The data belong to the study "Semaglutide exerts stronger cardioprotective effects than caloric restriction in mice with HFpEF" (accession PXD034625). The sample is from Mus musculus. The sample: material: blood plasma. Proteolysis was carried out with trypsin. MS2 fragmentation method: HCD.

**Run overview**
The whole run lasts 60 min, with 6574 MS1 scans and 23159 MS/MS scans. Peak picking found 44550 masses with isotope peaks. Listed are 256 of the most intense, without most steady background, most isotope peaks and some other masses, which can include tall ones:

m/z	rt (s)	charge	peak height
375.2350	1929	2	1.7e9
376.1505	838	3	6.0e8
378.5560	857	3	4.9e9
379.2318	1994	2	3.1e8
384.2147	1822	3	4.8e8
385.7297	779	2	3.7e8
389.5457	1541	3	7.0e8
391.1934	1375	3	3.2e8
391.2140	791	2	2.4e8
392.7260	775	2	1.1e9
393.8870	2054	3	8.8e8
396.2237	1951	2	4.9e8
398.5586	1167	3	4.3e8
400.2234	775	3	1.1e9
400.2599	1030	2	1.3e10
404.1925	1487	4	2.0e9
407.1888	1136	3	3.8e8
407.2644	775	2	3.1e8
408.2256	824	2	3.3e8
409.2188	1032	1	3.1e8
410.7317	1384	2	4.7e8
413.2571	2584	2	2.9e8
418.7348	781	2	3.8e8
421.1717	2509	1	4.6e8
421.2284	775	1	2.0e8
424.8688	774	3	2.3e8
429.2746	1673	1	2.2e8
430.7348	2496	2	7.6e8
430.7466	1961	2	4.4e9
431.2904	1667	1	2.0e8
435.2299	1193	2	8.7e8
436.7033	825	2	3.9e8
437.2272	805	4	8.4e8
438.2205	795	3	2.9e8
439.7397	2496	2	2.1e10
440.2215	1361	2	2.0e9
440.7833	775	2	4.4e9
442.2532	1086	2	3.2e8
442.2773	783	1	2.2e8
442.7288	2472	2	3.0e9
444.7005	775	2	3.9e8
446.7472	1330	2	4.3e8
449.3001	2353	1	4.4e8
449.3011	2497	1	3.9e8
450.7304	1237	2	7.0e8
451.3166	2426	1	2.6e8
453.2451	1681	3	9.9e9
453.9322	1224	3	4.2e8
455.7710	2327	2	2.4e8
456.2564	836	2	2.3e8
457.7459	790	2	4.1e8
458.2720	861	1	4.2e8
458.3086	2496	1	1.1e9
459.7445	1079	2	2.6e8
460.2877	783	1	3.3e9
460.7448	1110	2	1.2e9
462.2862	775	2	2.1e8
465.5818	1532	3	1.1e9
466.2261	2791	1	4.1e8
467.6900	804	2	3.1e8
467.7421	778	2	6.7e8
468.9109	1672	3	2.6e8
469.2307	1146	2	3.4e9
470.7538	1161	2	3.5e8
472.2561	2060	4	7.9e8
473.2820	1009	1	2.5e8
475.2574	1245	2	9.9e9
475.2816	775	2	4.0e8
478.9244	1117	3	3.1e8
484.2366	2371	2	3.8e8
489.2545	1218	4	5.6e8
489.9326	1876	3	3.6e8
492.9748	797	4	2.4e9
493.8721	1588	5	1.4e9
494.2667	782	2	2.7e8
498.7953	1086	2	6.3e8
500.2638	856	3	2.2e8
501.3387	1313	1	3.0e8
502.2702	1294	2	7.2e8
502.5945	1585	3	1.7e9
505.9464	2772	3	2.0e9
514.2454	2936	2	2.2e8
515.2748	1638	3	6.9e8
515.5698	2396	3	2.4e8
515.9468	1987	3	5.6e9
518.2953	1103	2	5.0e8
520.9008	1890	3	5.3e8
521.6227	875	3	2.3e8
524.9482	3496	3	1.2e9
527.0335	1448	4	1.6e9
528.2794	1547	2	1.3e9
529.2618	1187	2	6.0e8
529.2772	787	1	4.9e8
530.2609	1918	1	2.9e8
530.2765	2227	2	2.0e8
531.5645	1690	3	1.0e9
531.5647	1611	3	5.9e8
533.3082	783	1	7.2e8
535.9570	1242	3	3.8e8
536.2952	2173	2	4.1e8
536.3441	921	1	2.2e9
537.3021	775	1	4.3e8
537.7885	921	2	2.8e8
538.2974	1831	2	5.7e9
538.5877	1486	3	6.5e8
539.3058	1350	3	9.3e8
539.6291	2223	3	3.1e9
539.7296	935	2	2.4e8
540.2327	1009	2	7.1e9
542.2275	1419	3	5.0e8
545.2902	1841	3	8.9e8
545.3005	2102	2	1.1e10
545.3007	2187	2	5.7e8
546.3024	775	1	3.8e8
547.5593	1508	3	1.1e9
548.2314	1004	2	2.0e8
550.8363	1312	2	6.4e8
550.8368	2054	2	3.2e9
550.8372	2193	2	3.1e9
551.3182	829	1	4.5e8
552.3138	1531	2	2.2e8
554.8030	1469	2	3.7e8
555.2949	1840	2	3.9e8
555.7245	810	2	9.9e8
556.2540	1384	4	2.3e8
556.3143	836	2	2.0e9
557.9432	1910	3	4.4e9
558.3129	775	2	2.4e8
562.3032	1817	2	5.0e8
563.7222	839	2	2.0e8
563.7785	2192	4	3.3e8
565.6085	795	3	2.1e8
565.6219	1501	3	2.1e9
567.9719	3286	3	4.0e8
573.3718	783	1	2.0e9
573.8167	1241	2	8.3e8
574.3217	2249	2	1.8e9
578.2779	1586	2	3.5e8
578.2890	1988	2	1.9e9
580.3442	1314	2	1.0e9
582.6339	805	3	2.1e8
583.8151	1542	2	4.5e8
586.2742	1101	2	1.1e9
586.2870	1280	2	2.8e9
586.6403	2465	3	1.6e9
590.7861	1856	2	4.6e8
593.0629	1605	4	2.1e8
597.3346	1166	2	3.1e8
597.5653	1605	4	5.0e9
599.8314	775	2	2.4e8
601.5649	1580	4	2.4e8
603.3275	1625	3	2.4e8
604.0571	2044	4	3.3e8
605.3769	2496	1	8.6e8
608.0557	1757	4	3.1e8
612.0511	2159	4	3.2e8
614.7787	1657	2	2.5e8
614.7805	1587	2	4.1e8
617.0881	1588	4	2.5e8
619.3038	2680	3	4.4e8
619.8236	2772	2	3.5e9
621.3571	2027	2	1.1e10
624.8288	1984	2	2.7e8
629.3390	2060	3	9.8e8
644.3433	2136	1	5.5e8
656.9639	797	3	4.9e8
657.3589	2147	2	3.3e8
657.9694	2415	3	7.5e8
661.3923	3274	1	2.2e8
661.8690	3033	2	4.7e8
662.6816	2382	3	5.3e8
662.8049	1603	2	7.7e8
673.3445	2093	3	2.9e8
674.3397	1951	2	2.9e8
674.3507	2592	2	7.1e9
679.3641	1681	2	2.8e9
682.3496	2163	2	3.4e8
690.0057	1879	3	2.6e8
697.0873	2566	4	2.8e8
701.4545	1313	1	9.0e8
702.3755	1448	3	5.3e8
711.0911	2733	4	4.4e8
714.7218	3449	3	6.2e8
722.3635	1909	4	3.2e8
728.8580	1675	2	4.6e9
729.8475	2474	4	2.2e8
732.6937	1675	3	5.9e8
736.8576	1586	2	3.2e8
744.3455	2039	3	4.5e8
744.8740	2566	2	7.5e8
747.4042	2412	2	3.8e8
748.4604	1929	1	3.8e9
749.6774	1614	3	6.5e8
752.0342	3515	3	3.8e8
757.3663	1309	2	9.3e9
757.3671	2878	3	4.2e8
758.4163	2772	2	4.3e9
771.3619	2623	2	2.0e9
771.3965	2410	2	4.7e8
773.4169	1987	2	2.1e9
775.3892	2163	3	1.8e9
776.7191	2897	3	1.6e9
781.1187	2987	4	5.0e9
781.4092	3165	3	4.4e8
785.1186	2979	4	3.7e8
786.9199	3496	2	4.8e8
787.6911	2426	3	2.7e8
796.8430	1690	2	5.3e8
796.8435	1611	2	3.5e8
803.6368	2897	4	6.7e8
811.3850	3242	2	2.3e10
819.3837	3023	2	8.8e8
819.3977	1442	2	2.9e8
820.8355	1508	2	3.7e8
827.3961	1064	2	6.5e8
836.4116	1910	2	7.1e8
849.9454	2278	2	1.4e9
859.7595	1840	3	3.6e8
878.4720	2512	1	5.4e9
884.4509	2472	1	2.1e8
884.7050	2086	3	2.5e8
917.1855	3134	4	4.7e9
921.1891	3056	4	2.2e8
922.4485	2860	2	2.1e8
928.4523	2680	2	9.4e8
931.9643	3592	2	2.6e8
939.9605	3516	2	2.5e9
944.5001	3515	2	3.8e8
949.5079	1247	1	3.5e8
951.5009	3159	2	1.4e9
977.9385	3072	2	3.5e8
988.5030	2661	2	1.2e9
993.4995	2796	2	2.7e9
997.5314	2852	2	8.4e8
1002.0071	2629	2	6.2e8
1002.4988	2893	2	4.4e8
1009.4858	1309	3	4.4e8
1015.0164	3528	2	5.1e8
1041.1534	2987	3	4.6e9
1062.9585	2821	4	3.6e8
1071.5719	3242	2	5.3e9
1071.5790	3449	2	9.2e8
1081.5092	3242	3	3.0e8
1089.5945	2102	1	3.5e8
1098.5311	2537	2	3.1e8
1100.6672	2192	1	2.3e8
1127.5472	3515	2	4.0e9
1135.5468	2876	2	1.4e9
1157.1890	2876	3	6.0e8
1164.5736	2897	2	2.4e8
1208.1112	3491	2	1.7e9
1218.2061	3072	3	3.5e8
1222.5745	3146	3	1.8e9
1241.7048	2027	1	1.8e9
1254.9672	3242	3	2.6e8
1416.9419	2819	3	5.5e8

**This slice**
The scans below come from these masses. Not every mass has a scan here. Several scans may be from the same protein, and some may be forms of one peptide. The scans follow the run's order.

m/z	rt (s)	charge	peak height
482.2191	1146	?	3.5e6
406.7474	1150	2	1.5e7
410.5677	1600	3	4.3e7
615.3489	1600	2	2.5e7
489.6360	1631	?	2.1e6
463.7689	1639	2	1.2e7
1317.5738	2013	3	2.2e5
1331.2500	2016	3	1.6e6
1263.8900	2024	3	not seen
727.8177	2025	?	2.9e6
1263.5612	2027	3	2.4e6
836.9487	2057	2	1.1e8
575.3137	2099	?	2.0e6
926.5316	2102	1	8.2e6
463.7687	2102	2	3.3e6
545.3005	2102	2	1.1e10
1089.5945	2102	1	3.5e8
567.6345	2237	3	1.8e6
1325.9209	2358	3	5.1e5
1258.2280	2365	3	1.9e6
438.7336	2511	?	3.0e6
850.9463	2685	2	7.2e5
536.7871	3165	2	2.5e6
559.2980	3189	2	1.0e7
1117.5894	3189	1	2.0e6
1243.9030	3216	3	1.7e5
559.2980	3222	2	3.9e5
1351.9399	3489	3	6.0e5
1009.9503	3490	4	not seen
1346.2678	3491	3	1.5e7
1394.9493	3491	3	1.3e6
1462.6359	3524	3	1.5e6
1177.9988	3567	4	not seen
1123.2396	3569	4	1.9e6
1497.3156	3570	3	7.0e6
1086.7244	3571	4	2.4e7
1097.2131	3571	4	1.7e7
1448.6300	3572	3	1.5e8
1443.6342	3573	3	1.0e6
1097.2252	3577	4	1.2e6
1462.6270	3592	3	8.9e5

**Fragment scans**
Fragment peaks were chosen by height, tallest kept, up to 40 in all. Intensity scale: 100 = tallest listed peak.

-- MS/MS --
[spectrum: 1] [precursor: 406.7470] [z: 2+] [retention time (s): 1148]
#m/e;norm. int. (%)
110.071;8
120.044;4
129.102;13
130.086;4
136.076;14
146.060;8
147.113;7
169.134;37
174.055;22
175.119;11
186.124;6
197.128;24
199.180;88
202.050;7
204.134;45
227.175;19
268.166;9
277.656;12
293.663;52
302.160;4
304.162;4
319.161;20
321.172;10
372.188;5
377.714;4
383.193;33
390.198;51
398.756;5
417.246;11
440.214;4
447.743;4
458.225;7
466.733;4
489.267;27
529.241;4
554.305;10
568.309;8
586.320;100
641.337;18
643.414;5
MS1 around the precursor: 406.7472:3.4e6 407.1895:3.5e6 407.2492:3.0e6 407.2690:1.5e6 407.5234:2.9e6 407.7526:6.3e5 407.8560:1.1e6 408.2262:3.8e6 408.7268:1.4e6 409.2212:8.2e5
Possible identities:
- ILPVADGK, 0.99
Source protein: Pregnancy zone protein (Pzp, Q61838)
Fragment matches: 147.113 = y1, 204.134 = y2, 319.161 = y3, 390.198 = y4, 489.267 = y5, 586.320 = y6, 293.663 = y6^2, 227.175 = b2, 129.102 = y1-H2O, 130.086 = y1-NH3, 186.124 = y2-H2O, 372.188 = y4-H2O, 568.309 = y6-H2O, 199.180 = a2, 169.134 = PV-CO internal, 197.128 = PV internal, 268.166 = PVA internal, 383.193 = PVAD internal, 440.214 = PVADG internal

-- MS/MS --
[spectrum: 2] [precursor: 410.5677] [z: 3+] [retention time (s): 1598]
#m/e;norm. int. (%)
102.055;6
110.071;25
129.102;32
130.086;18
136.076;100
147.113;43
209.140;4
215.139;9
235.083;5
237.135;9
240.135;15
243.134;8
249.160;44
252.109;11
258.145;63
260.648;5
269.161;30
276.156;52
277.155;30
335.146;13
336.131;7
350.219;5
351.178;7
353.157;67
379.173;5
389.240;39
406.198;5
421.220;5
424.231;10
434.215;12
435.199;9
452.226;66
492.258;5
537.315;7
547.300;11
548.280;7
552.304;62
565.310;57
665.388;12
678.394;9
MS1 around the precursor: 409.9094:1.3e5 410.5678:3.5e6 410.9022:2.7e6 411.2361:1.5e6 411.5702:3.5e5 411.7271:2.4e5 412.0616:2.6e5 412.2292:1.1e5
Possible identities:
- TNHVLIYIEK, 0.99
Source protein: Pregnancy zone protein (Pzp, Q61838)
Fragment matches: 147.113 = y1, 276.156 = y2, 389.240 = y3, 552.304 = y4, 665.388 = y5, 353.157 = b3, 452.226 = b4, 565.310 = b5, 678.394 = b6, 129.102 = y1-H2O, 130.086 = y1-NH3, 258.145 = y2-H2O, 335.146 = b3-H2O, 336.131 = b3-NH3, 434.215 = b4-H2O, 435.199 = b4-NH3, 547.300 = b5-H2O, 548.280 = b5-NH3, 424.231 = a4, 537.315 = a5, 209.140 = HV-CO internal, 215.139 = IE-CO internal, 237.135 = HV internal, 243.134 = IE internal, 249.160 = IY-CO internal, 252.109 = NH internal, 277.155 = IY internal, 350.219 = HVL internal, 351.178 = NHV internal, 406.198 = YIE internal, 102.055 = immonium E, 110.071 = immonium H, 136.076 = immonium Y

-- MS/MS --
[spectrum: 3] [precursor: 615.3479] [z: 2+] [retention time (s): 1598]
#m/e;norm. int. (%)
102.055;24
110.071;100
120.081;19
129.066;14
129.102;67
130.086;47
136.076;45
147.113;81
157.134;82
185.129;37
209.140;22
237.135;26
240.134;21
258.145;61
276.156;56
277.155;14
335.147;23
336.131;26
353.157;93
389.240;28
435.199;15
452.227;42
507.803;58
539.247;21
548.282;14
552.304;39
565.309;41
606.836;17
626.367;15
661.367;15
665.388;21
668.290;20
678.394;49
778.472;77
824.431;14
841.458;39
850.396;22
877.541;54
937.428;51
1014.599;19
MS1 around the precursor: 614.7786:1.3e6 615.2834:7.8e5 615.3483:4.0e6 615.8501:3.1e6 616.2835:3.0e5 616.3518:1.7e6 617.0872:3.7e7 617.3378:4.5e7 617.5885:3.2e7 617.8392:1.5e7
Same neutral mass as scan 2, at another charge and at about the same time. Recurring here: that scan's b4, b5, b6, y1, y2, y3, y4 and y5.
Possible identities:
- TNHVLIYIEK, 0.99
Source protein: Pregnancy zone protein (Pzp, Q61838)
Fragment matches: 147.113 = y1, 276.156 = y2, 389.240 = y3, 552.304 = y4, 665.388 = y5, 778.472 = y6, 877.541 = y7, 1014.599 = y8, 507.803 = y8^2, 353.157 = b3, 452.227 = b4, 565.309 = b5, 678.394 = b6, 841.458 = b7, 129.102 = y1-H2O, 130.086 = y1-NH3, 258.145 = y2-H2O, 335.147 = b3-H2O, 336.131 = b3-NH3, 435.199 = b4-NH3, 548.282 = b5-NH3, 661.367 = b6-NH3, 824.431 = b7-NH3, 606.836 = precursor-NH3^2, 209.140 = HV-CO internal, 237.135 = HV internal, 277.155 = IY internal, 102.055 = immonium E, 110.071 = immonium H, 136.076 = immonium Y

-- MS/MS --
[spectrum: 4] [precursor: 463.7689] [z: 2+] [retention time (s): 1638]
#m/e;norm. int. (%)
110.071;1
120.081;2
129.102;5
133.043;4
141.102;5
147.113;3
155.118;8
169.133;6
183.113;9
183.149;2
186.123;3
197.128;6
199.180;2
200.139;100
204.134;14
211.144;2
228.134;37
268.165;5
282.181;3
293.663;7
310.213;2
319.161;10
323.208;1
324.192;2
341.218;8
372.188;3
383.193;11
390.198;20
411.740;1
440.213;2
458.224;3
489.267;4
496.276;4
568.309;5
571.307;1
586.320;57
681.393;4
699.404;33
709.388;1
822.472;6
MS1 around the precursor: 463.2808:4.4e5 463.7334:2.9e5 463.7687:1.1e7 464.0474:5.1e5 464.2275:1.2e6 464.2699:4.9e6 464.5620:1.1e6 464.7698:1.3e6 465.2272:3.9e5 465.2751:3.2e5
Compared with scan 1, this peptide measures about 114.04 Da heavier. Shared peaks include that scan's y1, y2, y3, y4, y5, y6 and y6^2. Shifted by that mass: that scan's b2 to 341.218 (b3 here).
Possible identities:
- NILPVADGK, 0.99
Source protein: Pregnancy zone protein (Pzp, Q61838)
Fragment matches: 147.113 = y1, 204.134 = y2, 319.161 = y3, 390.198 = y4, 489.267 = y5, 586.320 = y6, 293.663 = y6^2, 699.404 = y7, 228.134 = b2, 341.218 = b3, 129.102 = y1-H2O, 186.123 = y2-H2O, 372.188 = y4-H2O, 568.309 = y6-H2O, 681.393 = y7-H2O, 323.208 = b3-H2O, 324.192 = b3-NH3, 200.139 = a2, 169.133 = PV-CO internal, 183.149 = LP-CO internal, 197.128 = PV internal, 211.144 = LP internal, 268.165 = PVA internal, 310.213 = LPV internal, 383.193 = PVAD internal, 440.213 = PVADG internal

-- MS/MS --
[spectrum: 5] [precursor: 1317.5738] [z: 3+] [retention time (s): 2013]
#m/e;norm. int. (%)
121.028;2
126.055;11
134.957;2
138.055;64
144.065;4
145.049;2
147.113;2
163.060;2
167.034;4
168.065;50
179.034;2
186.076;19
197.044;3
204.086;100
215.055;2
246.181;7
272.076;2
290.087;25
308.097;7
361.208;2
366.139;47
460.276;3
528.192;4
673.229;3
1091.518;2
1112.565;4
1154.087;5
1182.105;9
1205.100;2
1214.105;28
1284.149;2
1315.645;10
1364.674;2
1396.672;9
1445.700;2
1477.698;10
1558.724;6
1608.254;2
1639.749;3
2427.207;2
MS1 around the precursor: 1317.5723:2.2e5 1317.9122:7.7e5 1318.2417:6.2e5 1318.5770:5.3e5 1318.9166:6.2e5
Possible identities:
- IN(HexNAc3Hex5NeuGc1)VSYTGERPSSNM(ox)VIVDVK, 0.90
Source protein: Pregnancy zone protein (Pzp, Q61838)
Fragment matches: 147.113 = y1, 246.181 = y2, 361.208 = y3, 460.276 = y4, 138.055 = oxonium HexNAc fragment, 144.065 = oxonium HexNAc fragment, 168.065 = oxonium HexNAc-2H2O, 186.076 = oxonium HexNAc-H2O, 204.086 = oxonium HexNAc, 290.087 = oxonium NeuGc-H2O, 308.097 = oxonium NeuGc, 366.139 = oxonium HexHexNAc, 528.192 = oxonium Hex2HexNAc, 1112.565 = Y0^2, 1214.105 = Y1^2, 1315.645 = Y2^2, 1396.672 = Y3^2, 1477.698 = Y4^2, 1558.724 = Y5^2, 2427.207 = Y1

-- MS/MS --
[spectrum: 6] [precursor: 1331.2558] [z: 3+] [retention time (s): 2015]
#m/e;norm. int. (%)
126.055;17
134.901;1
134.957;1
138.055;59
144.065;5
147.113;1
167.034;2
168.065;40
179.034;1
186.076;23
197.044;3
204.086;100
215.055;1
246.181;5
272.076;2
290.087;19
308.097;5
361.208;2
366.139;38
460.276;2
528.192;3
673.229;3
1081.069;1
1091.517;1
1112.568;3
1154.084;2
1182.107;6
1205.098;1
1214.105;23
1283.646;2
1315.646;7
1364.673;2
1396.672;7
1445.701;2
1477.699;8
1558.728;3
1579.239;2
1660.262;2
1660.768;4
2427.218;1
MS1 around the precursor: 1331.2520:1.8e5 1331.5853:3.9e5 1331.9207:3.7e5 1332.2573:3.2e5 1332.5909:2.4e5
Possible identities:
- IN(HexNAc4Hex4NeuGc1)VSYTGERPSSNM(ox)VIVDVK, 0.90
Source protein: Pregnancy zone protein (Pzp, Q61838)
Fragment matches: 147.113 = y1, 246.181 = y2, 361.208 = y3, 460.276 = y4, 138.055 = oxonium HexNAc fragment, 144.065 = oxonium HexNAc fragment, 168.065 = oxonium HexNAc-2H2O, 186.076 = oxonium HexNAc-H2O, 204.086 = oxonium HexNAc, 290.087 = oxonium NeuGc-H2O, 308.097 = oxonium NeuGc, 366.139 = oxonium HexHexNAc, 528.192 = oxonium Hex2HexNAc, 1112.568 = Y0^2, 1214.105 = Y1^2, 1315.646 = Y2^2, 1396.672 = Y3^2, 1477.699 = Y4^2, 1558.728 = Y5^2, 2427.218 = Y1

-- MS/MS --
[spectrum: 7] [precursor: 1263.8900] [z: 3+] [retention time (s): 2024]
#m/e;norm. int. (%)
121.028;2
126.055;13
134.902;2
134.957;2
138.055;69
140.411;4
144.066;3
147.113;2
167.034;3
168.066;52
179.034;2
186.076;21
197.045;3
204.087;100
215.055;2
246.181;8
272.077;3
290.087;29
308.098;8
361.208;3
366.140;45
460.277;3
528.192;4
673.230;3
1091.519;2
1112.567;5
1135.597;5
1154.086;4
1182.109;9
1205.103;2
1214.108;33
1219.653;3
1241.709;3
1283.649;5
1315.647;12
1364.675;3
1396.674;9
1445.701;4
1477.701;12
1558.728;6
Possible identities:
- IN(HexNAc3Hex4NeuGc1)VSYTGERPSSNM(ox)VIVDVK at M+1, 0.90
Source protein: Pregnancy zone protein (Pzp, Q61838)
Fragment matches: 147.113 = y1, 246.181 = y2, 361.208 = y3, 460.277 = y4, 138.055 = oxonium HexNAc fragment, 144.066 = oxonium HexNAc fragment, 168.066 = oxonium HexNAc-2H2O, 186.076 = oxonium HexNAc-H2O, 204.087 = oxonium HexNAc, 290.087 = oxonium NeuGc-H2O, 308.098 = oxonium NeuGc, 366.140 = oxonium HexHexNAc, 528.192 = oxonium Hex2HexNAc, 1112.567 = Y0^2, 1214.108 = Y1^2, 1315.647 = Y2^2, 1396.674 = Y3^2, 1477.701 = Y4^2, 1558.728 = Y5^2

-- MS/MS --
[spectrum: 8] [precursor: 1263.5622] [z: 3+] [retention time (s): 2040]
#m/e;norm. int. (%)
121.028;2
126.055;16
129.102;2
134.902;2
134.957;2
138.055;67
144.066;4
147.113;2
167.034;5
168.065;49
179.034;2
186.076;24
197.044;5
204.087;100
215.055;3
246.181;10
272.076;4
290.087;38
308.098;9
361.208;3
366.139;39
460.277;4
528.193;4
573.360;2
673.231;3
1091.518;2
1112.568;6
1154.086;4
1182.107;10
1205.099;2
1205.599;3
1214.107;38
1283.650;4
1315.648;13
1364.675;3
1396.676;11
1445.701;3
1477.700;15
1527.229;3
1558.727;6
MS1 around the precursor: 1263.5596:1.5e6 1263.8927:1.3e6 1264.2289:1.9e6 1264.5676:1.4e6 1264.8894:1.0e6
Possible identities:
- IN(HexNAc3Hex4NeuGc1)VSYTGERPSSNM(ox)VIVDVK, 0.90
Source protein: Pregnancy zone protein (Pzp, Q61838)
Fragment matches: 147.113 = y1, 246.181 = y2, 361.208 = y3, 460.277 = y4, 573.360 = y5, 129.102 = y1-H2O, 138.055 = oxonium HexNAc fragment, 144.066 = oxonium HexNAc fragment, 168.065 = oxonium HexNAc-2H2O, 186.076 = oxonium HexNAc-H2O, 204.087 = oxonium HexNAc, 290.087 = oxonium NeuGc-H2O, 308.098 = oxonium NeuGc, 366.139 = oxonium HexHexNAc, 528.193 = oxonium Hex2HexNAc, 1112.568 = Y0^2, 1214.107 = Y1^2, 1315.648 = Y2^2, 1396.676 = Y3^2, 1477.700 = Y4^2, 1558.727 = Y5^2

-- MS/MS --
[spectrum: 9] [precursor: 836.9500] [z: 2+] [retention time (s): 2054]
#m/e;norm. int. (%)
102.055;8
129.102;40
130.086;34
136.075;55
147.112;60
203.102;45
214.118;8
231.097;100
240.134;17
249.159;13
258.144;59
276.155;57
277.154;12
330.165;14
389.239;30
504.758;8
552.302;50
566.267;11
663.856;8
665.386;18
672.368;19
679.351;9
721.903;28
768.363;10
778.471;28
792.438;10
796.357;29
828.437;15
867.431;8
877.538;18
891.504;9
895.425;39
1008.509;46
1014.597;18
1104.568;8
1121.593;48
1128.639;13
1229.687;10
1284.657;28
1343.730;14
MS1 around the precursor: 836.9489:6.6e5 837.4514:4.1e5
Against scan 2, this peptide measures about 443.20 Da heavier. Shared peaks include scan 2's y1, y2, y3, y4 and y5. Shifted by that mass: scan 2's b3 to 796.357 (b7 here), b4 to 895.425 (b8 here), b5 to 1008.509 (b9 here), b6 to 1121.593 (b10 here).
Possible identities:
- TEVNTNHVLIYIEK, 0.99
Source protein: Pregnancy zone protein (Pzp, Q61838)
Fragment matches: 147.112 = y1, 276.155 = y2, 389.239 = y3, 552.302 = y4, 665.386 = y5, 778.471 = y6, 877.538 = y7, 1014.597 = y8, 1128.639 = y9, 1229.687 = y10, 1343.730 = y11, 672.368 = y11^2, 721.903 = y12^2, 231.097 = b2, 330.165 = b3, 796.357 = b7, 895.425 = b8, 1008.509 = b9, 504.758 = b9^2, 1121.593 = b10, 1284.657 = b11, 129.102 = y1-H2O, 130.086 = y1-NH3, 258.144 = y2-H2O, 663.856 = y11-NH3^2, 1104.568 = b10-NH3, 203.102 = a2, 768.363 = a7, 867.431 = a8, 828.437 = precursor-NH3^2, 214.118 = VN internal, 249.159 = IY-CO internal, 277.154 = IY internal, 102.055 = immonium E, 136.075 = immonium Y

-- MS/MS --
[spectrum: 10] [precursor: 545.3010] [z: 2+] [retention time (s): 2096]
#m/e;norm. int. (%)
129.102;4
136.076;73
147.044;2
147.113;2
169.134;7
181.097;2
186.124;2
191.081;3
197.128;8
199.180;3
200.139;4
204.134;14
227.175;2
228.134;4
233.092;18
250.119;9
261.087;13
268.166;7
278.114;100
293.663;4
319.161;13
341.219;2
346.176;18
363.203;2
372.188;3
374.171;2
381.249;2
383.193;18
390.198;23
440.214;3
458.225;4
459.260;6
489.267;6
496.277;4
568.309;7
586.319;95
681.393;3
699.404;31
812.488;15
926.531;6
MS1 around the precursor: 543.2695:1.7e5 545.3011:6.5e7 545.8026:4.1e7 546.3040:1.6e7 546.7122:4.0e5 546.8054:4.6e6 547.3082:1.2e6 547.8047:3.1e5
Against scan 4, the neutral mass is about 163.06 Da heavier. Shared peaks include that scan's y1, y2, y3, y4, y5, y6, y6^2 and y7.
Possible identities:
- YNILPVADGK, 0.99
Source protein: Pregnancy zone protein (Pzp, Q61838)
Fragment matches: 147.113 = y1, 204.134 = y2, 319.161 = y3, 390.198 = y4, 489.267 = y5, 586.319 = y6, 293.663 = y6^2, 699.404 = y7, 812.488 = y8, 926.531 = y9, 278.114 = b2, 129.102 = y1-H2O, 186.124 = y2-H2O, 372.188 = y4-H2O, 568.309 = y6-H2O, 681.393 = y7-H2O, 261.087 = b2-NH3, 374.171 = b3-NH3, 250.119 = a2, 363.203 = a3, 169.134 = PV-CO internal, 197.128 = PV internal, 199.180 = IL-CO internal, 200.139 = NI-CO internal, 227.175 = IL internal, 228.134 = NI internal, 268.166 = PVA internal, 341.219 = NIL internal, 381.249 = LPVA internal, 383.193 = PVAD internal, 440.214 = PVADG internal, 136.076 = immonium Y

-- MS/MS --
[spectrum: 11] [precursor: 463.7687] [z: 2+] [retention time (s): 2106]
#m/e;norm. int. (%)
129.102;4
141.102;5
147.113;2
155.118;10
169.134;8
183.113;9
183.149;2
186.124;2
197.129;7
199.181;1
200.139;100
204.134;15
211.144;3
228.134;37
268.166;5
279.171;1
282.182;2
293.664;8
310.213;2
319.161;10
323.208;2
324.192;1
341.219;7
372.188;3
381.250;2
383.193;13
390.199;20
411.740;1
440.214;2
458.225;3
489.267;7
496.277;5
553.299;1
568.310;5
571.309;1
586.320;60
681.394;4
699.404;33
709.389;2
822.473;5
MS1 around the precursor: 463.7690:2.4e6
The same precursor as scan 4, but 8 min later. Recurring here: scan 4's y1, y2, y3, y4, y5, y6, y6^2 and y7.
Possible identities:
- NILPVADGK, 0.99
Source protein: Pregnancy zone protein (Pzp, Q61838)
Fragment matches: 147.113 = y1, 204.134 = y2, 319.161 = y3, 390.199 = y4, 489.267 = y5, 586.320 = y6, 293.664 = y6^2, 699.404 = y7, 228.134 = b2, 341.219 = b3, 129.102 = y1-H2O, 186.124 = y2-H2O, 372.188 = y4-H2O, 568.310 = y6-H2O, 681.394 = y7-H2O, 323.208 = b3-H2O, 324.192 = b3-NH3, 200.139 = a2, 169.134 = PV-CO internal, 183.149 = LP-CO internal, 197.129 = PV internal, 211.144 = LP internal, 268.166 = PVA internal, 310.213 = LPV internal, 381.250 = LPVA internal, 383.193 = PVAD internal, 440.214 = PVADG internal

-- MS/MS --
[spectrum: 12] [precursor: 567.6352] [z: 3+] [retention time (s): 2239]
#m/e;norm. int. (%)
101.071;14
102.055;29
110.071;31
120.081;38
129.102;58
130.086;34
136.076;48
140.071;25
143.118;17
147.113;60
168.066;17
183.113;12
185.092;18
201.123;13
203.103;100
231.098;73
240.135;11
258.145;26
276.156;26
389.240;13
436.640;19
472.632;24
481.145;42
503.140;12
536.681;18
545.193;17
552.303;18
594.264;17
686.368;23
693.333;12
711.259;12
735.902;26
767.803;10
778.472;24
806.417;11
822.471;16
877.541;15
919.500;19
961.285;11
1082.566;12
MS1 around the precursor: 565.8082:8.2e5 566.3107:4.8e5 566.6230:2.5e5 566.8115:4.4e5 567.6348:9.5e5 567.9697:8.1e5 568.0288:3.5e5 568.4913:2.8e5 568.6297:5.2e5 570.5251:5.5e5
Relative to scan 9, this peptide measures about 28.00 Da heavier. The peaks in common include that scan's b2, y1, y2, y3, y4, y6 and y7. Moved by the same mass, divided by the ion's charge: that scan's y11^2 to 686.368, y12^2 to 735.902.
Possible identities:
- TEVNT(fo)NHVLIYIEK, 0.85
Source protein: Pregnancy zone protein (Pzp, Q61838)
Fragment matches: 147.113 = y1, 276.156 = y2, 389.240 = y3, 552.303 = y4, 778.472 = y6, 877.541 = y7, 686.368 = y11^2, 735.902 = y12^2, 231.098 = b2, 129.102 = y1-H2O, 130.086 = y1-NH3, 258.145 = y2-H2O, 203.103 = a2, 102.055 = immonium E, 110.071 = immonium H, 136.076 = immonium Y

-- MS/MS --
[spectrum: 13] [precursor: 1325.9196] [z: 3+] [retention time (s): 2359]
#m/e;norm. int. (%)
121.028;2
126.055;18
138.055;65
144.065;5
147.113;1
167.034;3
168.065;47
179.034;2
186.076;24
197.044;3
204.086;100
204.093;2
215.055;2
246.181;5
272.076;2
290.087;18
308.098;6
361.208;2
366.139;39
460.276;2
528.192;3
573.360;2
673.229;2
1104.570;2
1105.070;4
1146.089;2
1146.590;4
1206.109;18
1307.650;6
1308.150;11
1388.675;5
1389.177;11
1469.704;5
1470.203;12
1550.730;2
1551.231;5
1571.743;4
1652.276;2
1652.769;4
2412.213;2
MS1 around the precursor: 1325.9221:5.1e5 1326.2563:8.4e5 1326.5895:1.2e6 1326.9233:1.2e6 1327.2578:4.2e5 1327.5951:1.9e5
Possible identities:
- IN(HexNAc4Hex4NeuGc1)VSYTGERPSSNMVIVDVK, 0.90
Source protein: Pregnancy zone protein (Pzp, Q61838)
Fragment matches: 147.113 = y1, 246.181 = y2, 361.208 = y3, 460.276 = y4, 573.360 = y5, 138.055 = oxonium HexNAc fragment, 144.065 = oxonium HexNAc fragment, 168.065 = oxonium HexNAc-2H2O, 186.076 = oxonium HexNAc-H2O, 204.086 = oxonium HexNAc, 290.087 = oxonium NeuGc-H2O, 308.098 = oxonium NeuGc, 366.139 = oxonium HexHexNAc, 528.192 = oxonium Hex2HexNAc, 1104.570 = Y0^2, 1206.109 = Y1^2, 1307.650 = Y2^2, 1388.675 = Y3^2, 1469.704 = Y4^2, 1550.730 = Y5^2, 1105.070 = Y0^2 isotope, 1308.150 = Y2^2 isotope, 1389.177 = Y3^2 isotope, 1470.203 = Y4^2 isotope, 1551.231 = Y5^2 isotope

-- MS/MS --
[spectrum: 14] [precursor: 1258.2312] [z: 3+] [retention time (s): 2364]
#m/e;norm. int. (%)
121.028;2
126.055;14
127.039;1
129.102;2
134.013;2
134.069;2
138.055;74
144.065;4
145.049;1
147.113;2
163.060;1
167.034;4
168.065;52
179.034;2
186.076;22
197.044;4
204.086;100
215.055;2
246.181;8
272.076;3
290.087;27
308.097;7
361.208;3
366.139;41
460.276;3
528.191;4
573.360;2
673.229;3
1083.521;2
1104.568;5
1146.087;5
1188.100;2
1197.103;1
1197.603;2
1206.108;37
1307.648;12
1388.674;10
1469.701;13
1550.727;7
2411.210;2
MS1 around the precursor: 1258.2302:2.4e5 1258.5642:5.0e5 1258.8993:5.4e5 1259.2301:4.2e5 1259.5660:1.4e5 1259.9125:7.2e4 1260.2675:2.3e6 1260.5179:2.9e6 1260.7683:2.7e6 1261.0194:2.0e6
Possible identities:
- IN(HexNAc3Hex4NeuGc1)VSYTGERPSSNMVIVDVK, 0.90
Source protein: Pregnancy zone protein (Pzp, Q61838)
Fragment matches: 147.113 = y1, 246.181 = y2, 361.208 = y3, 460.276 = y4, 573.360 = y5, 129.102 = y1-H2O, 138.055 = oxonium HexNAc fragment, 144.065 = oxonium HexNAc fragment, 168.065 = oxonium HexNAc-2H2O, 186.076 = oxonium HexNAc-H2O, 204.086 = oxonium HexNAc, 290.087 = oxonium NeuGc-H2O, 308.097 = oxonium NeuGc, 366.139 = oxonium HexHexNAc, 528.191 = oxonium Hex2HexNAc, 1104.568 = Y0^2, 1206.108 = Y1^2, 1307.648 = Y2^2, 1388.674 = Y3^2, 1469.701 = Y4^2, 1550.727 = Y5^2, 2411.210 = Y1

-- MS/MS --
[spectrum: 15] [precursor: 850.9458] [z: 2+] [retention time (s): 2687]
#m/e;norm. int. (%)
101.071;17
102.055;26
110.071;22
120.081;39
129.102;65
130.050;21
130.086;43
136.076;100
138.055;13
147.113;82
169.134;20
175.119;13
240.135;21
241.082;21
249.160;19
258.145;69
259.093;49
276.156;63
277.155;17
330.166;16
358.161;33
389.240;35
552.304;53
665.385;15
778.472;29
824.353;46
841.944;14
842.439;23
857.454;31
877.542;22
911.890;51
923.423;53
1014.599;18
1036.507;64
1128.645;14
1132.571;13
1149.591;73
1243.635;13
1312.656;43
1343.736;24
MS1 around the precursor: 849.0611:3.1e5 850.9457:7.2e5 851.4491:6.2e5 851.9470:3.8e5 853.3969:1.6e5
Same neutral mass as scan 12, at another charge, but 7 min later. A modification may sit on another residue here, which would move the fragments between the two sites. Recurring here: scan 12's y1, y2, y3, y4, y6 and y7.
Possible identities:
- (fo)-TEVNTNHVLIYIEK, 0.80
- T(fo)EVNTNHVLIYIEK, 0.10
Source protein: Pregnancy zone protein (Pzp, Q61838)
Fragment matches for the leading candidate: 147.113 = y1, 276.156 = y2, 389.240 = y3, 552.304 = y4, 665.385 = y5, 778.472 = y6, 877.542 = y7, 1014.599 = y8, 1128.645 = y9, 1343.736 = y11, 130.050 = b1, 259.093 = b2, 358.161 = b3, 824.353 = b7, 923.423 = b8, 1036.507 = b9, 1149.591 = b10, 1312.656 = b11, 129.102 = y1-H2O, 130.086 = y1-NH3, 258.145 = y2-H2O, 241.082 = b2-H2O, 1132.571 = b10-NH3, 102.055 = a1, 330.166 = a3, 841.944 = precursor-H2O^2, 842.439 = precursor-NH3^2, 249.160 = IY-CO internal, 277.155 = IY internal, 110.071 = immonium H, 136.076 = immonium Y

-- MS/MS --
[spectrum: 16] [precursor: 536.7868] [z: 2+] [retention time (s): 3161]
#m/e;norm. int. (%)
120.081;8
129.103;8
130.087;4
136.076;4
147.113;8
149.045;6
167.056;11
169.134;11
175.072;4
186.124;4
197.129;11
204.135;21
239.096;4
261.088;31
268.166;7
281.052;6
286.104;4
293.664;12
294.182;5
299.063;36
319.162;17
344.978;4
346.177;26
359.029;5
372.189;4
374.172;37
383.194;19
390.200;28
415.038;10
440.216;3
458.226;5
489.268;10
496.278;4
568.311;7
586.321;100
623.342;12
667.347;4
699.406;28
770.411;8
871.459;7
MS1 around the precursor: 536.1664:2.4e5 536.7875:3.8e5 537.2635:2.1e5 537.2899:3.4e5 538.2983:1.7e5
Against scan 10, this peptide measures about 17.03 Da lighter. The peaks in common include scan 10's y1, y2, y3, y4, y5, y6, y6^2 and y7. Shifted by that mass: that scan's b2 to 261.088.
Possible identities:
- YN(-nh3)ILPVADGK, 0.70
Source protein: Pregnancy zone protein (Pzp, Q61838), if the peptide is right
Fragment matches: 147.113 = y1, 204.135 = y2, 319.162 = y3, 390.200 = y4, 489.268 = y5, 586.321 = y6, 293.664 = y6^2, 699.406 = y7, 261.088 = b2, 374.172 = b3, 129.103 = y1-H2O, 130.087 = y1-NH3, 186.124 = y2-H2O, 372.189 = y4-H2O, 568.311 = y6-H2O, 346.177 = a3, 169.134 = PV-CO internal, 197.129 = PV internal, 268.166 = PVA internal, 383.194 = PVAD internal, 440.216 = PVADG internal, 136.076 = immonium Y

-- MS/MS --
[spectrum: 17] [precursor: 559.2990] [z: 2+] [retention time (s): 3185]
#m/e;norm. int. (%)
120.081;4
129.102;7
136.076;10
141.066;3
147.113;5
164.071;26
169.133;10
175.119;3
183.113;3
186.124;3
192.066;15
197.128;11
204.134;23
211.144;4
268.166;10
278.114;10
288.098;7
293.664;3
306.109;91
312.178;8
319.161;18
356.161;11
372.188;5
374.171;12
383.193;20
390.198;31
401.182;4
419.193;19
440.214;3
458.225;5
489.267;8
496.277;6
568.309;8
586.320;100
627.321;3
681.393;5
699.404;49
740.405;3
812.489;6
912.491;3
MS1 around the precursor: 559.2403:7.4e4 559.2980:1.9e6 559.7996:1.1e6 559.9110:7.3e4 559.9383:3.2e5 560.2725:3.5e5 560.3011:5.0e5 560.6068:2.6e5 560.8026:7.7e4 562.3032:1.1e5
Compared with scan 10, this peptide measures about 28.00 Da heavier. Shared peaks include that scan's y2, y3, y4, y5, y6, y6^2, y7 and y8. Moved by the same mass: scan 10's b2 to 306.109.
Possible identities:
- (fo)-YNILPVADGK, 0.85
Source protein: Pregnancy zone protein (Pzp, Q61838)
Fragment matches: 147.113 = y1, 204.134 = y2, 319.161 = y3, 390.198 = y4, 489.267 = y5, 586.320 = y6, 293.664 = y6^2, 699.404 = y7, 812.489 = y8, 192.066 = b1, 306.109 = b2, 419.193 = b3, 129.102 = y1-H2O, 186.124 = y2-H2O, 372.188 = y4-H2O, 568.309 = y6-H2O, 681.393 = y7-H2O, 288.098 = b2-H2O, 401.182 = b3-H2O, 164.071 = a1, 278.114 = a2, 169.133 = PV-CO internal, 197.128 = PV internal, 211.144 = LP internal, 268.166 = PVA internal, 383.193 = PVAD internal, 440.214 = PVADG internal, 136.076 = immonium Y

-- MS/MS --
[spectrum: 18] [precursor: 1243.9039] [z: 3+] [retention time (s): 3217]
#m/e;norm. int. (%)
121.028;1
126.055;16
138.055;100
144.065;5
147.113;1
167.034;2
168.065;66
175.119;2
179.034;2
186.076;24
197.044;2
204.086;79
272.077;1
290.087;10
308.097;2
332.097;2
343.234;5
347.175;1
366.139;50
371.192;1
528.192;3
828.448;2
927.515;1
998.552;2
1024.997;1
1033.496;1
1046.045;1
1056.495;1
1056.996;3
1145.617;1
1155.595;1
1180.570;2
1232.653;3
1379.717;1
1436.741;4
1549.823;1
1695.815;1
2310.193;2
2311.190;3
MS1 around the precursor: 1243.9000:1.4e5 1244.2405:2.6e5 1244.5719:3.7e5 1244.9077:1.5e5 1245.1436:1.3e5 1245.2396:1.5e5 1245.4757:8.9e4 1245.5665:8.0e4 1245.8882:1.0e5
Possible identities: not identified

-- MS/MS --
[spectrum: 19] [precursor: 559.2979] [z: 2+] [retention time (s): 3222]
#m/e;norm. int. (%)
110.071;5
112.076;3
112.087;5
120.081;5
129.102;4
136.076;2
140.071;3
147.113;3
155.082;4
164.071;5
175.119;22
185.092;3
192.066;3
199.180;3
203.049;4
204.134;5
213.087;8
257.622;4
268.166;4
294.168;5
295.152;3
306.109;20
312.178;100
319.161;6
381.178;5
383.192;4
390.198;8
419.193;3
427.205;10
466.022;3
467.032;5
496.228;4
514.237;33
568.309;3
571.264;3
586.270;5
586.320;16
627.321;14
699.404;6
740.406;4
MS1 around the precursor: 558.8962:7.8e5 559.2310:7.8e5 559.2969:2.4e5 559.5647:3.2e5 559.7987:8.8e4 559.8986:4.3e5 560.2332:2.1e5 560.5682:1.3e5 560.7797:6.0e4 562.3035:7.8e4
The same precursor as scan 17. Shared peaks include scan 17's b2, b3, y1, y2, y3, y4, y6 and y7.
Possible identities:
- (fo)-YNILPVADGK, 0.90
Source protein: Pregnancy zone protein (Pzp, Q61838)
Fragment matches: 147.113 = y1, 204.134 = y2, 319.161 = y3, 390.198 = y4, 586.320 = y6, 699.404 = y7, 192.066 = b1, 306.109 = b2, 419.193 = b3, 129.102 = y1-H2O, 568.309 = y6-H2O, 164.071 = a1, 268.166 = PVA internal, 383.192 = PVAD internal, 136.076 = immonium Y

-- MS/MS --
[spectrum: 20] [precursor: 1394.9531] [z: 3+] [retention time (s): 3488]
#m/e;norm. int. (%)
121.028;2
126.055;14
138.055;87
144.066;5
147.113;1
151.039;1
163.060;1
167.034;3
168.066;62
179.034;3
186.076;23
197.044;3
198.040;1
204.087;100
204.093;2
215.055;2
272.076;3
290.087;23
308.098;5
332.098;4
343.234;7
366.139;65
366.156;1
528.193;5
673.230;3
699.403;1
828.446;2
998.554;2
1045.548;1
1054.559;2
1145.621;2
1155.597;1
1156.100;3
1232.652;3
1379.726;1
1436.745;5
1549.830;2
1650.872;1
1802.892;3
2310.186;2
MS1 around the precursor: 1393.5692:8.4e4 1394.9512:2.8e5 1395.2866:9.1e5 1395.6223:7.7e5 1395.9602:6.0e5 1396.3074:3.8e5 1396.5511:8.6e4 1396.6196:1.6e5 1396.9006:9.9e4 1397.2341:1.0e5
Possible identities: unassigned

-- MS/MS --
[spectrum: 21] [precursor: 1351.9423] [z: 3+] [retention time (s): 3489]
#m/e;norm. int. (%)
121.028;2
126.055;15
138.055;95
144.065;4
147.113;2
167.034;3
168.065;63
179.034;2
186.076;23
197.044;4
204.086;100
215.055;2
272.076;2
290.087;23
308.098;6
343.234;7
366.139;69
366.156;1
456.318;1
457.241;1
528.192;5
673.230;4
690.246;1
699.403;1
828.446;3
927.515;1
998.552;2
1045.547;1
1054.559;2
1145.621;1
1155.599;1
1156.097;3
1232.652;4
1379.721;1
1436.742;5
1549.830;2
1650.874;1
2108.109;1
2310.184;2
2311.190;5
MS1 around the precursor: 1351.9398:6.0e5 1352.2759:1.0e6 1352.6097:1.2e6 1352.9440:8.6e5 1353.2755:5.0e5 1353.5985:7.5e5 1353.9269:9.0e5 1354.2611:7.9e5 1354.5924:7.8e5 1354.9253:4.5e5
Possible identities: no confident match

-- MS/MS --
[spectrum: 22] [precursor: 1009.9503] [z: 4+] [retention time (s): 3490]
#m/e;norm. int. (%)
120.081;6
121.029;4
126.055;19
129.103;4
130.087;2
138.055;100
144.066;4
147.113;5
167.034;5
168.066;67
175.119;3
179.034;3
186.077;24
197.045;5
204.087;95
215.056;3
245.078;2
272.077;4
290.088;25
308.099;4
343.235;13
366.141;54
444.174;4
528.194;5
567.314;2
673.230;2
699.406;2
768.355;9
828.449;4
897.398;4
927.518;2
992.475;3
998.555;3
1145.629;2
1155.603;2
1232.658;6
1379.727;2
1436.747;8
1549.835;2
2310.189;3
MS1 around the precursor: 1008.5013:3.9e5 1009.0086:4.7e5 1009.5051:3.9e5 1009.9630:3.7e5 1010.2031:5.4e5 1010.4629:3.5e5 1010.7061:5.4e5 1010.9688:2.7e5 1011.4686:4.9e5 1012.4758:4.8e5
Possible identities: unidentified

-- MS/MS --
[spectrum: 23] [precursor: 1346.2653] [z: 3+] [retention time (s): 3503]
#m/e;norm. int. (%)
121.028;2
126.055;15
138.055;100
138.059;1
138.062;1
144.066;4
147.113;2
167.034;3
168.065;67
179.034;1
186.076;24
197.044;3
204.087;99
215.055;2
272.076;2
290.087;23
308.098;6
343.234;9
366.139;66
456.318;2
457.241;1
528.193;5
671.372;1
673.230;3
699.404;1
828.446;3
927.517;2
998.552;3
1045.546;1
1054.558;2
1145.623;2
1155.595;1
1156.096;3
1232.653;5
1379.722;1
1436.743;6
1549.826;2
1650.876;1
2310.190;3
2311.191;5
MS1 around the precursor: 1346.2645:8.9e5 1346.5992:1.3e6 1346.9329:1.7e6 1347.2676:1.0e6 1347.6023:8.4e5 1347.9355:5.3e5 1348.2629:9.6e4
Possible identities: none found

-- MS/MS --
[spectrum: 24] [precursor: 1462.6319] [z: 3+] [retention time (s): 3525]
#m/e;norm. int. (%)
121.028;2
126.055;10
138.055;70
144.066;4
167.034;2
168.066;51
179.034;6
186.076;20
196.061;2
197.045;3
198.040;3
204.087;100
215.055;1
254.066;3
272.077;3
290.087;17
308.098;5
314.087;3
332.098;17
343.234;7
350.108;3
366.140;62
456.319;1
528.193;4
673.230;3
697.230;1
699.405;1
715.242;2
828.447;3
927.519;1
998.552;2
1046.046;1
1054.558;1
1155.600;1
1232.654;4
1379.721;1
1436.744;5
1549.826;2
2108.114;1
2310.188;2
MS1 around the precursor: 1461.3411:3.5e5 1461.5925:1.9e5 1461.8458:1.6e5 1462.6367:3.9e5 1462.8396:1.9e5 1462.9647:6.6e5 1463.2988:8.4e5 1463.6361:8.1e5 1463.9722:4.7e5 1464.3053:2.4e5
Possible identities: no peptide assigned

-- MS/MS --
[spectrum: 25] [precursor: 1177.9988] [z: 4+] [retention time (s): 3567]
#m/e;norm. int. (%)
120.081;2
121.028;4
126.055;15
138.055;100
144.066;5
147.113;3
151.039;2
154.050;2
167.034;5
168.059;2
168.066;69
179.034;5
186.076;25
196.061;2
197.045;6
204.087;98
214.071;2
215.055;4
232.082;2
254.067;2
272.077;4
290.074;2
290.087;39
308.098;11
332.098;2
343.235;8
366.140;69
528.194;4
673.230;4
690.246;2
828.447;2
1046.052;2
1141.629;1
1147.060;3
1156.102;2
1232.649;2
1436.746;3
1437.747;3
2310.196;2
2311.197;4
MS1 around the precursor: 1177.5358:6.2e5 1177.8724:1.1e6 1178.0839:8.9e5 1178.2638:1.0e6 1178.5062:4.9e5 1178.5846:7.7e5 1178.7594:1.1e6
Possible identities: unassigned

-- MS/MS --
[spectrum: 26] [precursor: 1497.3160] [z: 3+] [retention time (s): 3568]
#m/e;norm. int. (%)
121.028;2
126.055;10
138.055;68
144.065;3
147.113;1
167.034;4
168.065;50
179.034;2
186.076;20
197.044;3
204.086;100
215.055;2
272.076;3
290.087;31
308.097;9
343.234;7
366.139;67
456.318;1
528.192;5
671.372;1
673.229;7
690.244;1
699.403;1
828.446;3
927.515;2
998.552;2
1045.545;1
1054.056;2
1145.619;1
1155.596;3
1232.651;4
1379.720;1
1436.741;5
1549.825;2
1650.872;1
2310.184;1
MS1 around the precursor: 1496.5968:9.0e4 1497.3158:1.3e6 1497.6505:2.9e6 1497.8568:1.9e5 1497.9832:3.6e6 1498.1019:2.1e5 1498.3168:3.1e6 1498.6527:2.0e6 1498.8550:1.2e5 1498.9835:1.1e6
Possible identities:
- LTNQTLGFSFAVEQDIPVK carrying about 2383 Da of N-glycan of unsettled composition, 0.90
Source protein: Pregnancy zone protein (Pzp, Q61838)
Fragment matches: 147.113 = y1, 343.234 = y3, 456.318 = y4, 699.403 = y6, 828.446 = y7, 927.515 = y8, 998.552 = y9, 1145.619 = y10, 1232.651 = y11, 1379.720 = y12, 1436.741 = y13, 1549.825 = y14, 1650.872 = y15, 671.372 = b6, 138.055 = oxonium HexNAc fragment, 144.065 = oxonium HexNAc fragment, 168.065 = oxonium HexNAc-2H2O, 186.076 = oxonium HexNAc-H2O, 204.086 = oxonium HexNAc, 290.087 = oxonium NeuGc-H2O, 308.097 = oxonium NeuGc, 366.139 = oxonium HexHexNAc, 528.192 = oxonium Hex2HexNAc, 1054.056 = Y0^2, 1155.596 = Y1^2, 2310.184 = Y1

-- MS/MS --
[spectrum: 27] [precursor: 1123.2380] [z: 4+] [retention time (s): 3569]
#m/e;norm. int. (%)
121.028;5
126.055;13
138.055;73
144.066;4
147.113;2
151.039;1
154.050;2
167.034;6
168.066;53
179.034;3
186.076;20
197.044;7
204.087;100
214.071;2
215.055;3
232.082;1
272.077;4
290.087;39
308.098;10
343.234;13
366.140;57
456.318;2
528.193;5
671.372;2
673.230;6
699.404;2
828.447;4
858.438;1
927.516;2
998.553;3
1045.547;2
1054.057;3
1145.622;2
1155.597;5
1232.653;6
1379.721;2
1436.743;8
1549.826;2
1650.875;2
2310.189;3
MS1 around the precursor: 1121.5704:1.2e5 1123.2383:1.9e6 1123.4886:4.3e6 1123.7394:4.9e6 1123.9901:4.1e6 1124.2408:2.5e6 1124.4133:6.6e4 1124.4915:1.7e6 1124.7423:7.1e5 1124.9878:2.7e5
Possible identities:
- LTNQTLGFSFAVEQDIPVK, glycosylated (about 2383 Da of glycan, composition uncertain), 0.90
Source protein: Pregnancy zone protein (Pzp, Q61838)
Fragment matches: 147.113 = y1, 343.234 = y3, 456.318 = y4, 699.404 = y6, 828.447 = y7, 927.516 = y8, 998.553 = y9, 1145.622 = y10, 1232.653 = y11, 1379.721 = y12, 1436.743 = y13, 1549.826 = y14, 1650.875 = y15, 671.372 = b6, 858.438 = b8-NH3, 138.055 = oxonium HexNAc fragment, 144.066 = oxonium HexNAc fragment, 168.066 = oxonium HexNAc-2H2O, 186.076 = oxonium HexNAc-H2O, 204.087 = oxonium HexNAc, 290.087 = oxonium NeuGc-H2O, 308.098 = oxonium NeuGc, 366.140 = oxonium HexHexNAc, 528.193 = oxonium Hex2HexNAc, 1054.057 = Y0^2, 1155.597 = Y1^2, 2310.189 = Y1

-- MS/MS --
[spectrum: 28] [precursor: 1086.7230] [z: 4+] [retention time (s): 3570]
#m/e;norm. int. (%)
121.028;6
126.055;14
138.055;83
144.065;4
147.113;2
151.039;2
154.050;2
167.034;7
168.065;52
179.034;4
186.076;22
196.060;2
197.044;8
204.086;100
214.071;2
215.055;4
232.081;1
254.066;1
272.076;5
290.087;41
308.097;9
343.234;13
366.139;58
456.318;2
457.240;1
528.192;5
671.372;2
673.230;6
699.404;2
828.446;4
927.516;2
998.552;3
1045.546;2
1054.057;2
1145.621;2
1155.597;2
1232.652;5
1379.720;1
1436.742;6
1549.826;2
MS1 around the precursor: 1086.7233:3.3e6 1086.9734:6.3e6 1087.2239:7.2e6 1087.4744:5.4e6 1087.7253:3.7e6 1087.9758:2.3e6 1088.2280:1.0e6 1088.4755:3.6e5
Possible identities:
- LTN(HexNAc4Hex5NeuGc2)QTLGFSFAVEQDIPVK, 0.90
Source protein: Pregnancy zone protein (Pzp, Q61838)
Fragment matches: 147.113 = y1, 343.234 = y3, 456.318 = y4, 699.404 = y6, 828.446 = y7, 927.516 = y8, 998.552 = y9, 1145.621 = y10, 1232.652 = y11, 1379.720 = y12, 1436.742 = y13, 1549.826 = y14, 457.240 = b4, 671.372 = b6, 138.055 = oxonium HexNAc fragment, 144.065 = oxonium HexNAc fragment, 168.065 = oxonium HexNAc-2H2O, 186.076 = oxonium HexNAc-H2O, 204.086 = oxonium HexNAc, 290.087 = oxonium NeuGc-H2O, 308.097 = oxonium NeuGc, 366.139 = oxonium HexHexNAc, 528.192 = oxonium Hex2HexNAc, 1054.057 = Y0^2, 1155.597 = Y1^2

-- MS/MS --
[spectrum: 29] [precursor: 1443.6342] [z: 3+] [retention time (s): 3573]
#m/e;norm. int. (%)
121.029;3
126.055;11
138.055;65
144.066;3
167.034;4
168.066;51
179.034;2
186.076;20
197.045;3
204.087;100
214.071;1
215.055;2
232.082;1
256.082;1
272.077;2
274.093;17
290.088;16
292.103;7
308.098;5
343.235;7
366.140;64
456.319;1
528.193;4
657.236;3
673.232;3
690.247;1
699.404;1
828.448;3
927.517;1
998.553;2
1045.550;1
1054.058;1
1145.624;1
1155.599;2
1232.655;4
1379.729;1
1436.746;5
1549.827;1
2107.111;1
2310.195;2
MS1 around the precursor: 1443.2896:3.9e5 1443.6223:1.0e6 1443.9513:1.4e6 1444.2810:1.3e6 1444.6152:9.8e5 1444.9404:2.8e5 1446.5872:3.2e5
Possible identities:
- LTN(HexNAc4Hex5NeuAc1NeuGc1)QTLGFSFAVEQDIPVK at M+1, 0.90
Source protein: Pregnancy zone protein (Pzp, Q61838)
Fragment matches: 343.235 = y3, 456.319 = y4, 699.404 = y6, 828.448 = y7, 927.517 = y8, 998.553 = y9, 1145.624 = y10, 1232.655 = y11, 1379.729 = y12, 1436.746 = y13, 1549.827 = y14, 138.055 = oxonium HexNAc fragment, 144.066 = oxonium HexNAc fragment, 168.066 = oxonium HexNAc-2H2O, 186.076 = oxonium HexNAc-H2O, 204.087 = oxonium HexNAc, 274.093 = oxonium NeuAc-H2O, 290.088 = oxonium NeuGc-H2O, 292.103 = oxonium NeuAc, 308.098 = oxonium NeuGc, 366.140 = oxonium HexHexNAc, 528.193 = oxonium Hex2HexNAc, 657.236 = oxonium HexHexNAcNeuAc, 1054.058 = Y0^2, 1155.599 = Y1^2, 2107.111 = Y0, 2310.195 = Y1

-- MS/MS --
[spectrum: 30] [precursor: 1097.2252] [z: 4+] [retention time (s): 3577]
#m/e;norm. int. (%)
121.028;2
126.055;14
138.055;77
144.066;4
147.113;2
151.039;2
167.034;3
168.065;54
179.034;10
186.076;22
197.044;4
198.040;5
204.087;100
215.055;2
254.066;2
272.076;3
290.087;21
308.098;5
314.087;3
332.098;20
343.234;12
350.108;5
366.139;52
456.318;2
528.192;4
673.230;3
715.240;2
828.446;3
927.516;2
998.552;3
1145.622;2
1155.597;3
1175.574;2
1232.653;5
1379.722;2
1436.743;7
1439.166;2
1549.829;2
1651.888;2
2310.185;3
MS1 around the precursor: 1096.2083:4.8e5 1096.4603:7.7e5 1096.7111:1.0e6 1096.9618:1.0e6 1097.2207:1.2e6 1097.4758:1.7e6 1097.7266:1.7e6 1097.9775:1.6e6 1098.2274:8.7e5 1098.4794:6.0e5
Possible identities: unknown

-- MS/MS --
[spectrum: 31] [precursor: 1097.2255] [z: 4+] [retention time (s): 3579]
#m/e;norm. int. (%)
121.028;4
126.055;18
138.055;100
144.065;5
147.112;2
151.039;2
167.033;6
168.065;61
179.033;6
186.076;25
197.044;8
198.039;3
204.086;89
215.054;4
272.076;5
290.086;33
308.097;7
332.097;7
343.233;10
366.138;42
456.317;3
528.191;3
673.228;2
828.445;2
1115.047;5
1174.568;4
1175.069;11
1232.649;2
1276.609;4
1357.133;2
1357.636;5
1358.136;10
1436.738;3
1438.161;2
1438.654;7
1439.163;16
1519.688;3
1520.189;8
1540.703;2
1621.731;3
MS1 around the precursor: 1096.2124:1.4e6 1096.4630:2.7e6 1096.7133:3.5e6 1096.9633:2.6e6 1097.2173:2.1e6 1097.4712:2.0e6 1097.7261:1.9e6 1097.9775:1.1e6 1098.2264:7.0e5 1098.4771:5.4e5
Possible identities: unknown

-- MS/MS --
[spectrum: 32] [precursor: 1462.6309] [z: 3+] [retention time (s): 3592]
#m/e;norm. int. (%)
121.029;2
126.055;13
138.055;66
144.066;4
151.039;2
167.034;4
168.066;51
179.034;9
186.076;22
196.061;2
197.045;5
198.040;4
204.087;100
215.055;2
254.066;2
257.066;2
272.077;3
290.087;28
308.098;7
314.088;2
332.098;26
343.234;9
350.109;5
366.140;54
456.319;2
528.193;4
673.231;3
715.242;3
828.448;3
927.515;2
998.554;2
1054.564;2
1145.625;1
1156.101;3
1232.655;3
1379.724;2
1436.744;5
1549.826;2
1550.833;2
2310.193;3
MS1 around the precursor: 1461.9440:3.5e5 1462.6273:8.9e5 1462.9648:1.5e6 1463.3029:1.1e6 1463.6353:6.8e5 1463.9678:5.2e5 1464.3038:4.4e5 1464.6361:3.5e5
Possible identities: none found

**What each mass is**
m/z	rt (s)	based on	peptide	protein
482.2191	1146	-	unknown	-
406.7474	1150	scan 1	ILPVADGK	Pzp
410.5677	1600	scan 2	TNHVLIYIEK	Pzp
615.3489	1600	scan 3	TNHVLIYIEK	Pzp
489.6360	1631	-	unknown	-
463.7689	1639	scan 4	NILPVADGK	Pzp
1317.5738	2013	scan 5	IN(HexNAc3Hex5NeuGc1)VSYTGERPSSNM(ox)VIVDVK	Pzp
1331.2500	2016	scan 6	IN(HexNAc4Hex4NeuGc1)VSYTGERPSSNM(ox)VIVDVK	Pzp
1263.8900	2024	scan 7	IN(HexNAc3Hex4NeuGc1)VSYTGERPSSNM(ox)VIVDVK at M+1	Pzp
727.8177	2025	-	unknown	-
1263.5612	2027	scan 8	IN(HexNAc3Hex4NeuGc1)VSYTGERPSSNM(ox)VIVDVK	Pzp
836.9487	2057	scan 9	TEVNTNHVLIYIEK	Pzp
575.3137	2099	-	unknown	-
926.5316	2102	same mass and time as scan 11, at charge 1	NILPVADGK	Pzp
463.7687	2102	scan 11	NILPVADGK	Pzp
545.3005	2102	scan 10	YNILPVADGK	Pzp
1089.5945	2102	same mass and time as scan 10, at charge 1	YNILPVADGK	Pzp
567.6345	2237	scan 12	TEVNT(fo)NHVLIYIEK	Pzp
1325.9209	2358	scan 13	IN(HexNAc4Hex4NeuGc1)VSYTGERPSSNMVIVDVK	Pzp
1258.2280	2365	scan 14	IN(HexNAc3Hex4NeuGc1)VSYTGERPSSNMVIVDVK	Pzp
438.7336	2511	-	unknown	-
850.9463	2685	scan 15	(fo)-TEVNTNHVLIYIEK (site uncertain)	Pzp
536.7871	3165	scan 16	YN(-nh3)ILPVADGK (uncertain)	Pzp, if the peptide is right
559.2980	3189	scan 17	(fo)-YNILPVADGK	Pzp
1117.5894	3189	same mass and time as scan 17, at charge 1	(fo)-YNILPVADGK	Pzp
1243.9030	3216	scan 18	unknown	-
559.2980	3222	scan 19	(fo)-YNILPVADGK	Pzp
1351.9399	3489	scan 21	unknown	-
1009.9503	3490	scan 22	unknown	-
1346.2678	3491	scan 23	unknown	-
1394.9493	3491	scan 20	unknown	-
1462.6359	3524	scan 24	unknown	-
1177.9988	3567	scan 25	unknown	-
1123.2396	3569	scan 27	LTNQTLGFSFAVEQDIPVK, glycosylated (about 2383 Da of glycan, composition uncertain)	Pzp
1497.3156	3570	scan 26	LTNQTLGFSFAVEQDIPVK carrying about 2383 Da of N-glycan of unsettled composition	Pzp
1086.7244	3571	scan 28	LTN(HexNAc4Hex5NeuGc2)QTLGFSFAVEQDIPVK	Pzp
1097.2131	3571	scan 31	unknown	-
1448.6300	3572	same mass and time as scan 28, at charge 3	LTN(HexNAc4Hex5NeuGc2)QTLGFSFAVEQDIPVK	Pzp
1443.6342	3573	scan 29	LTN(HexNAc4Hex5NeuAc1NeuGc1)QTLGFSFAVEQDIPVK at M+1	Pzp
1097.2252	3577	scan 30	unknown	-
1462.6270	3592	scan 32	unknown	-

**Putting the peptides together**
- Scans 1, 2, 3, 4, 5, 6, 7, 8, 9, 10, 11, 12, 13, 14, 15, 17, 19, 26, 27, 28 and 29: 7 peptides of Pregnancy zone protein (Pzp, Q61838). These scans cover residues 1348-1357, 1384-1403 and 1427-1459 of its 1495 residues. Scan 16 may belong here too.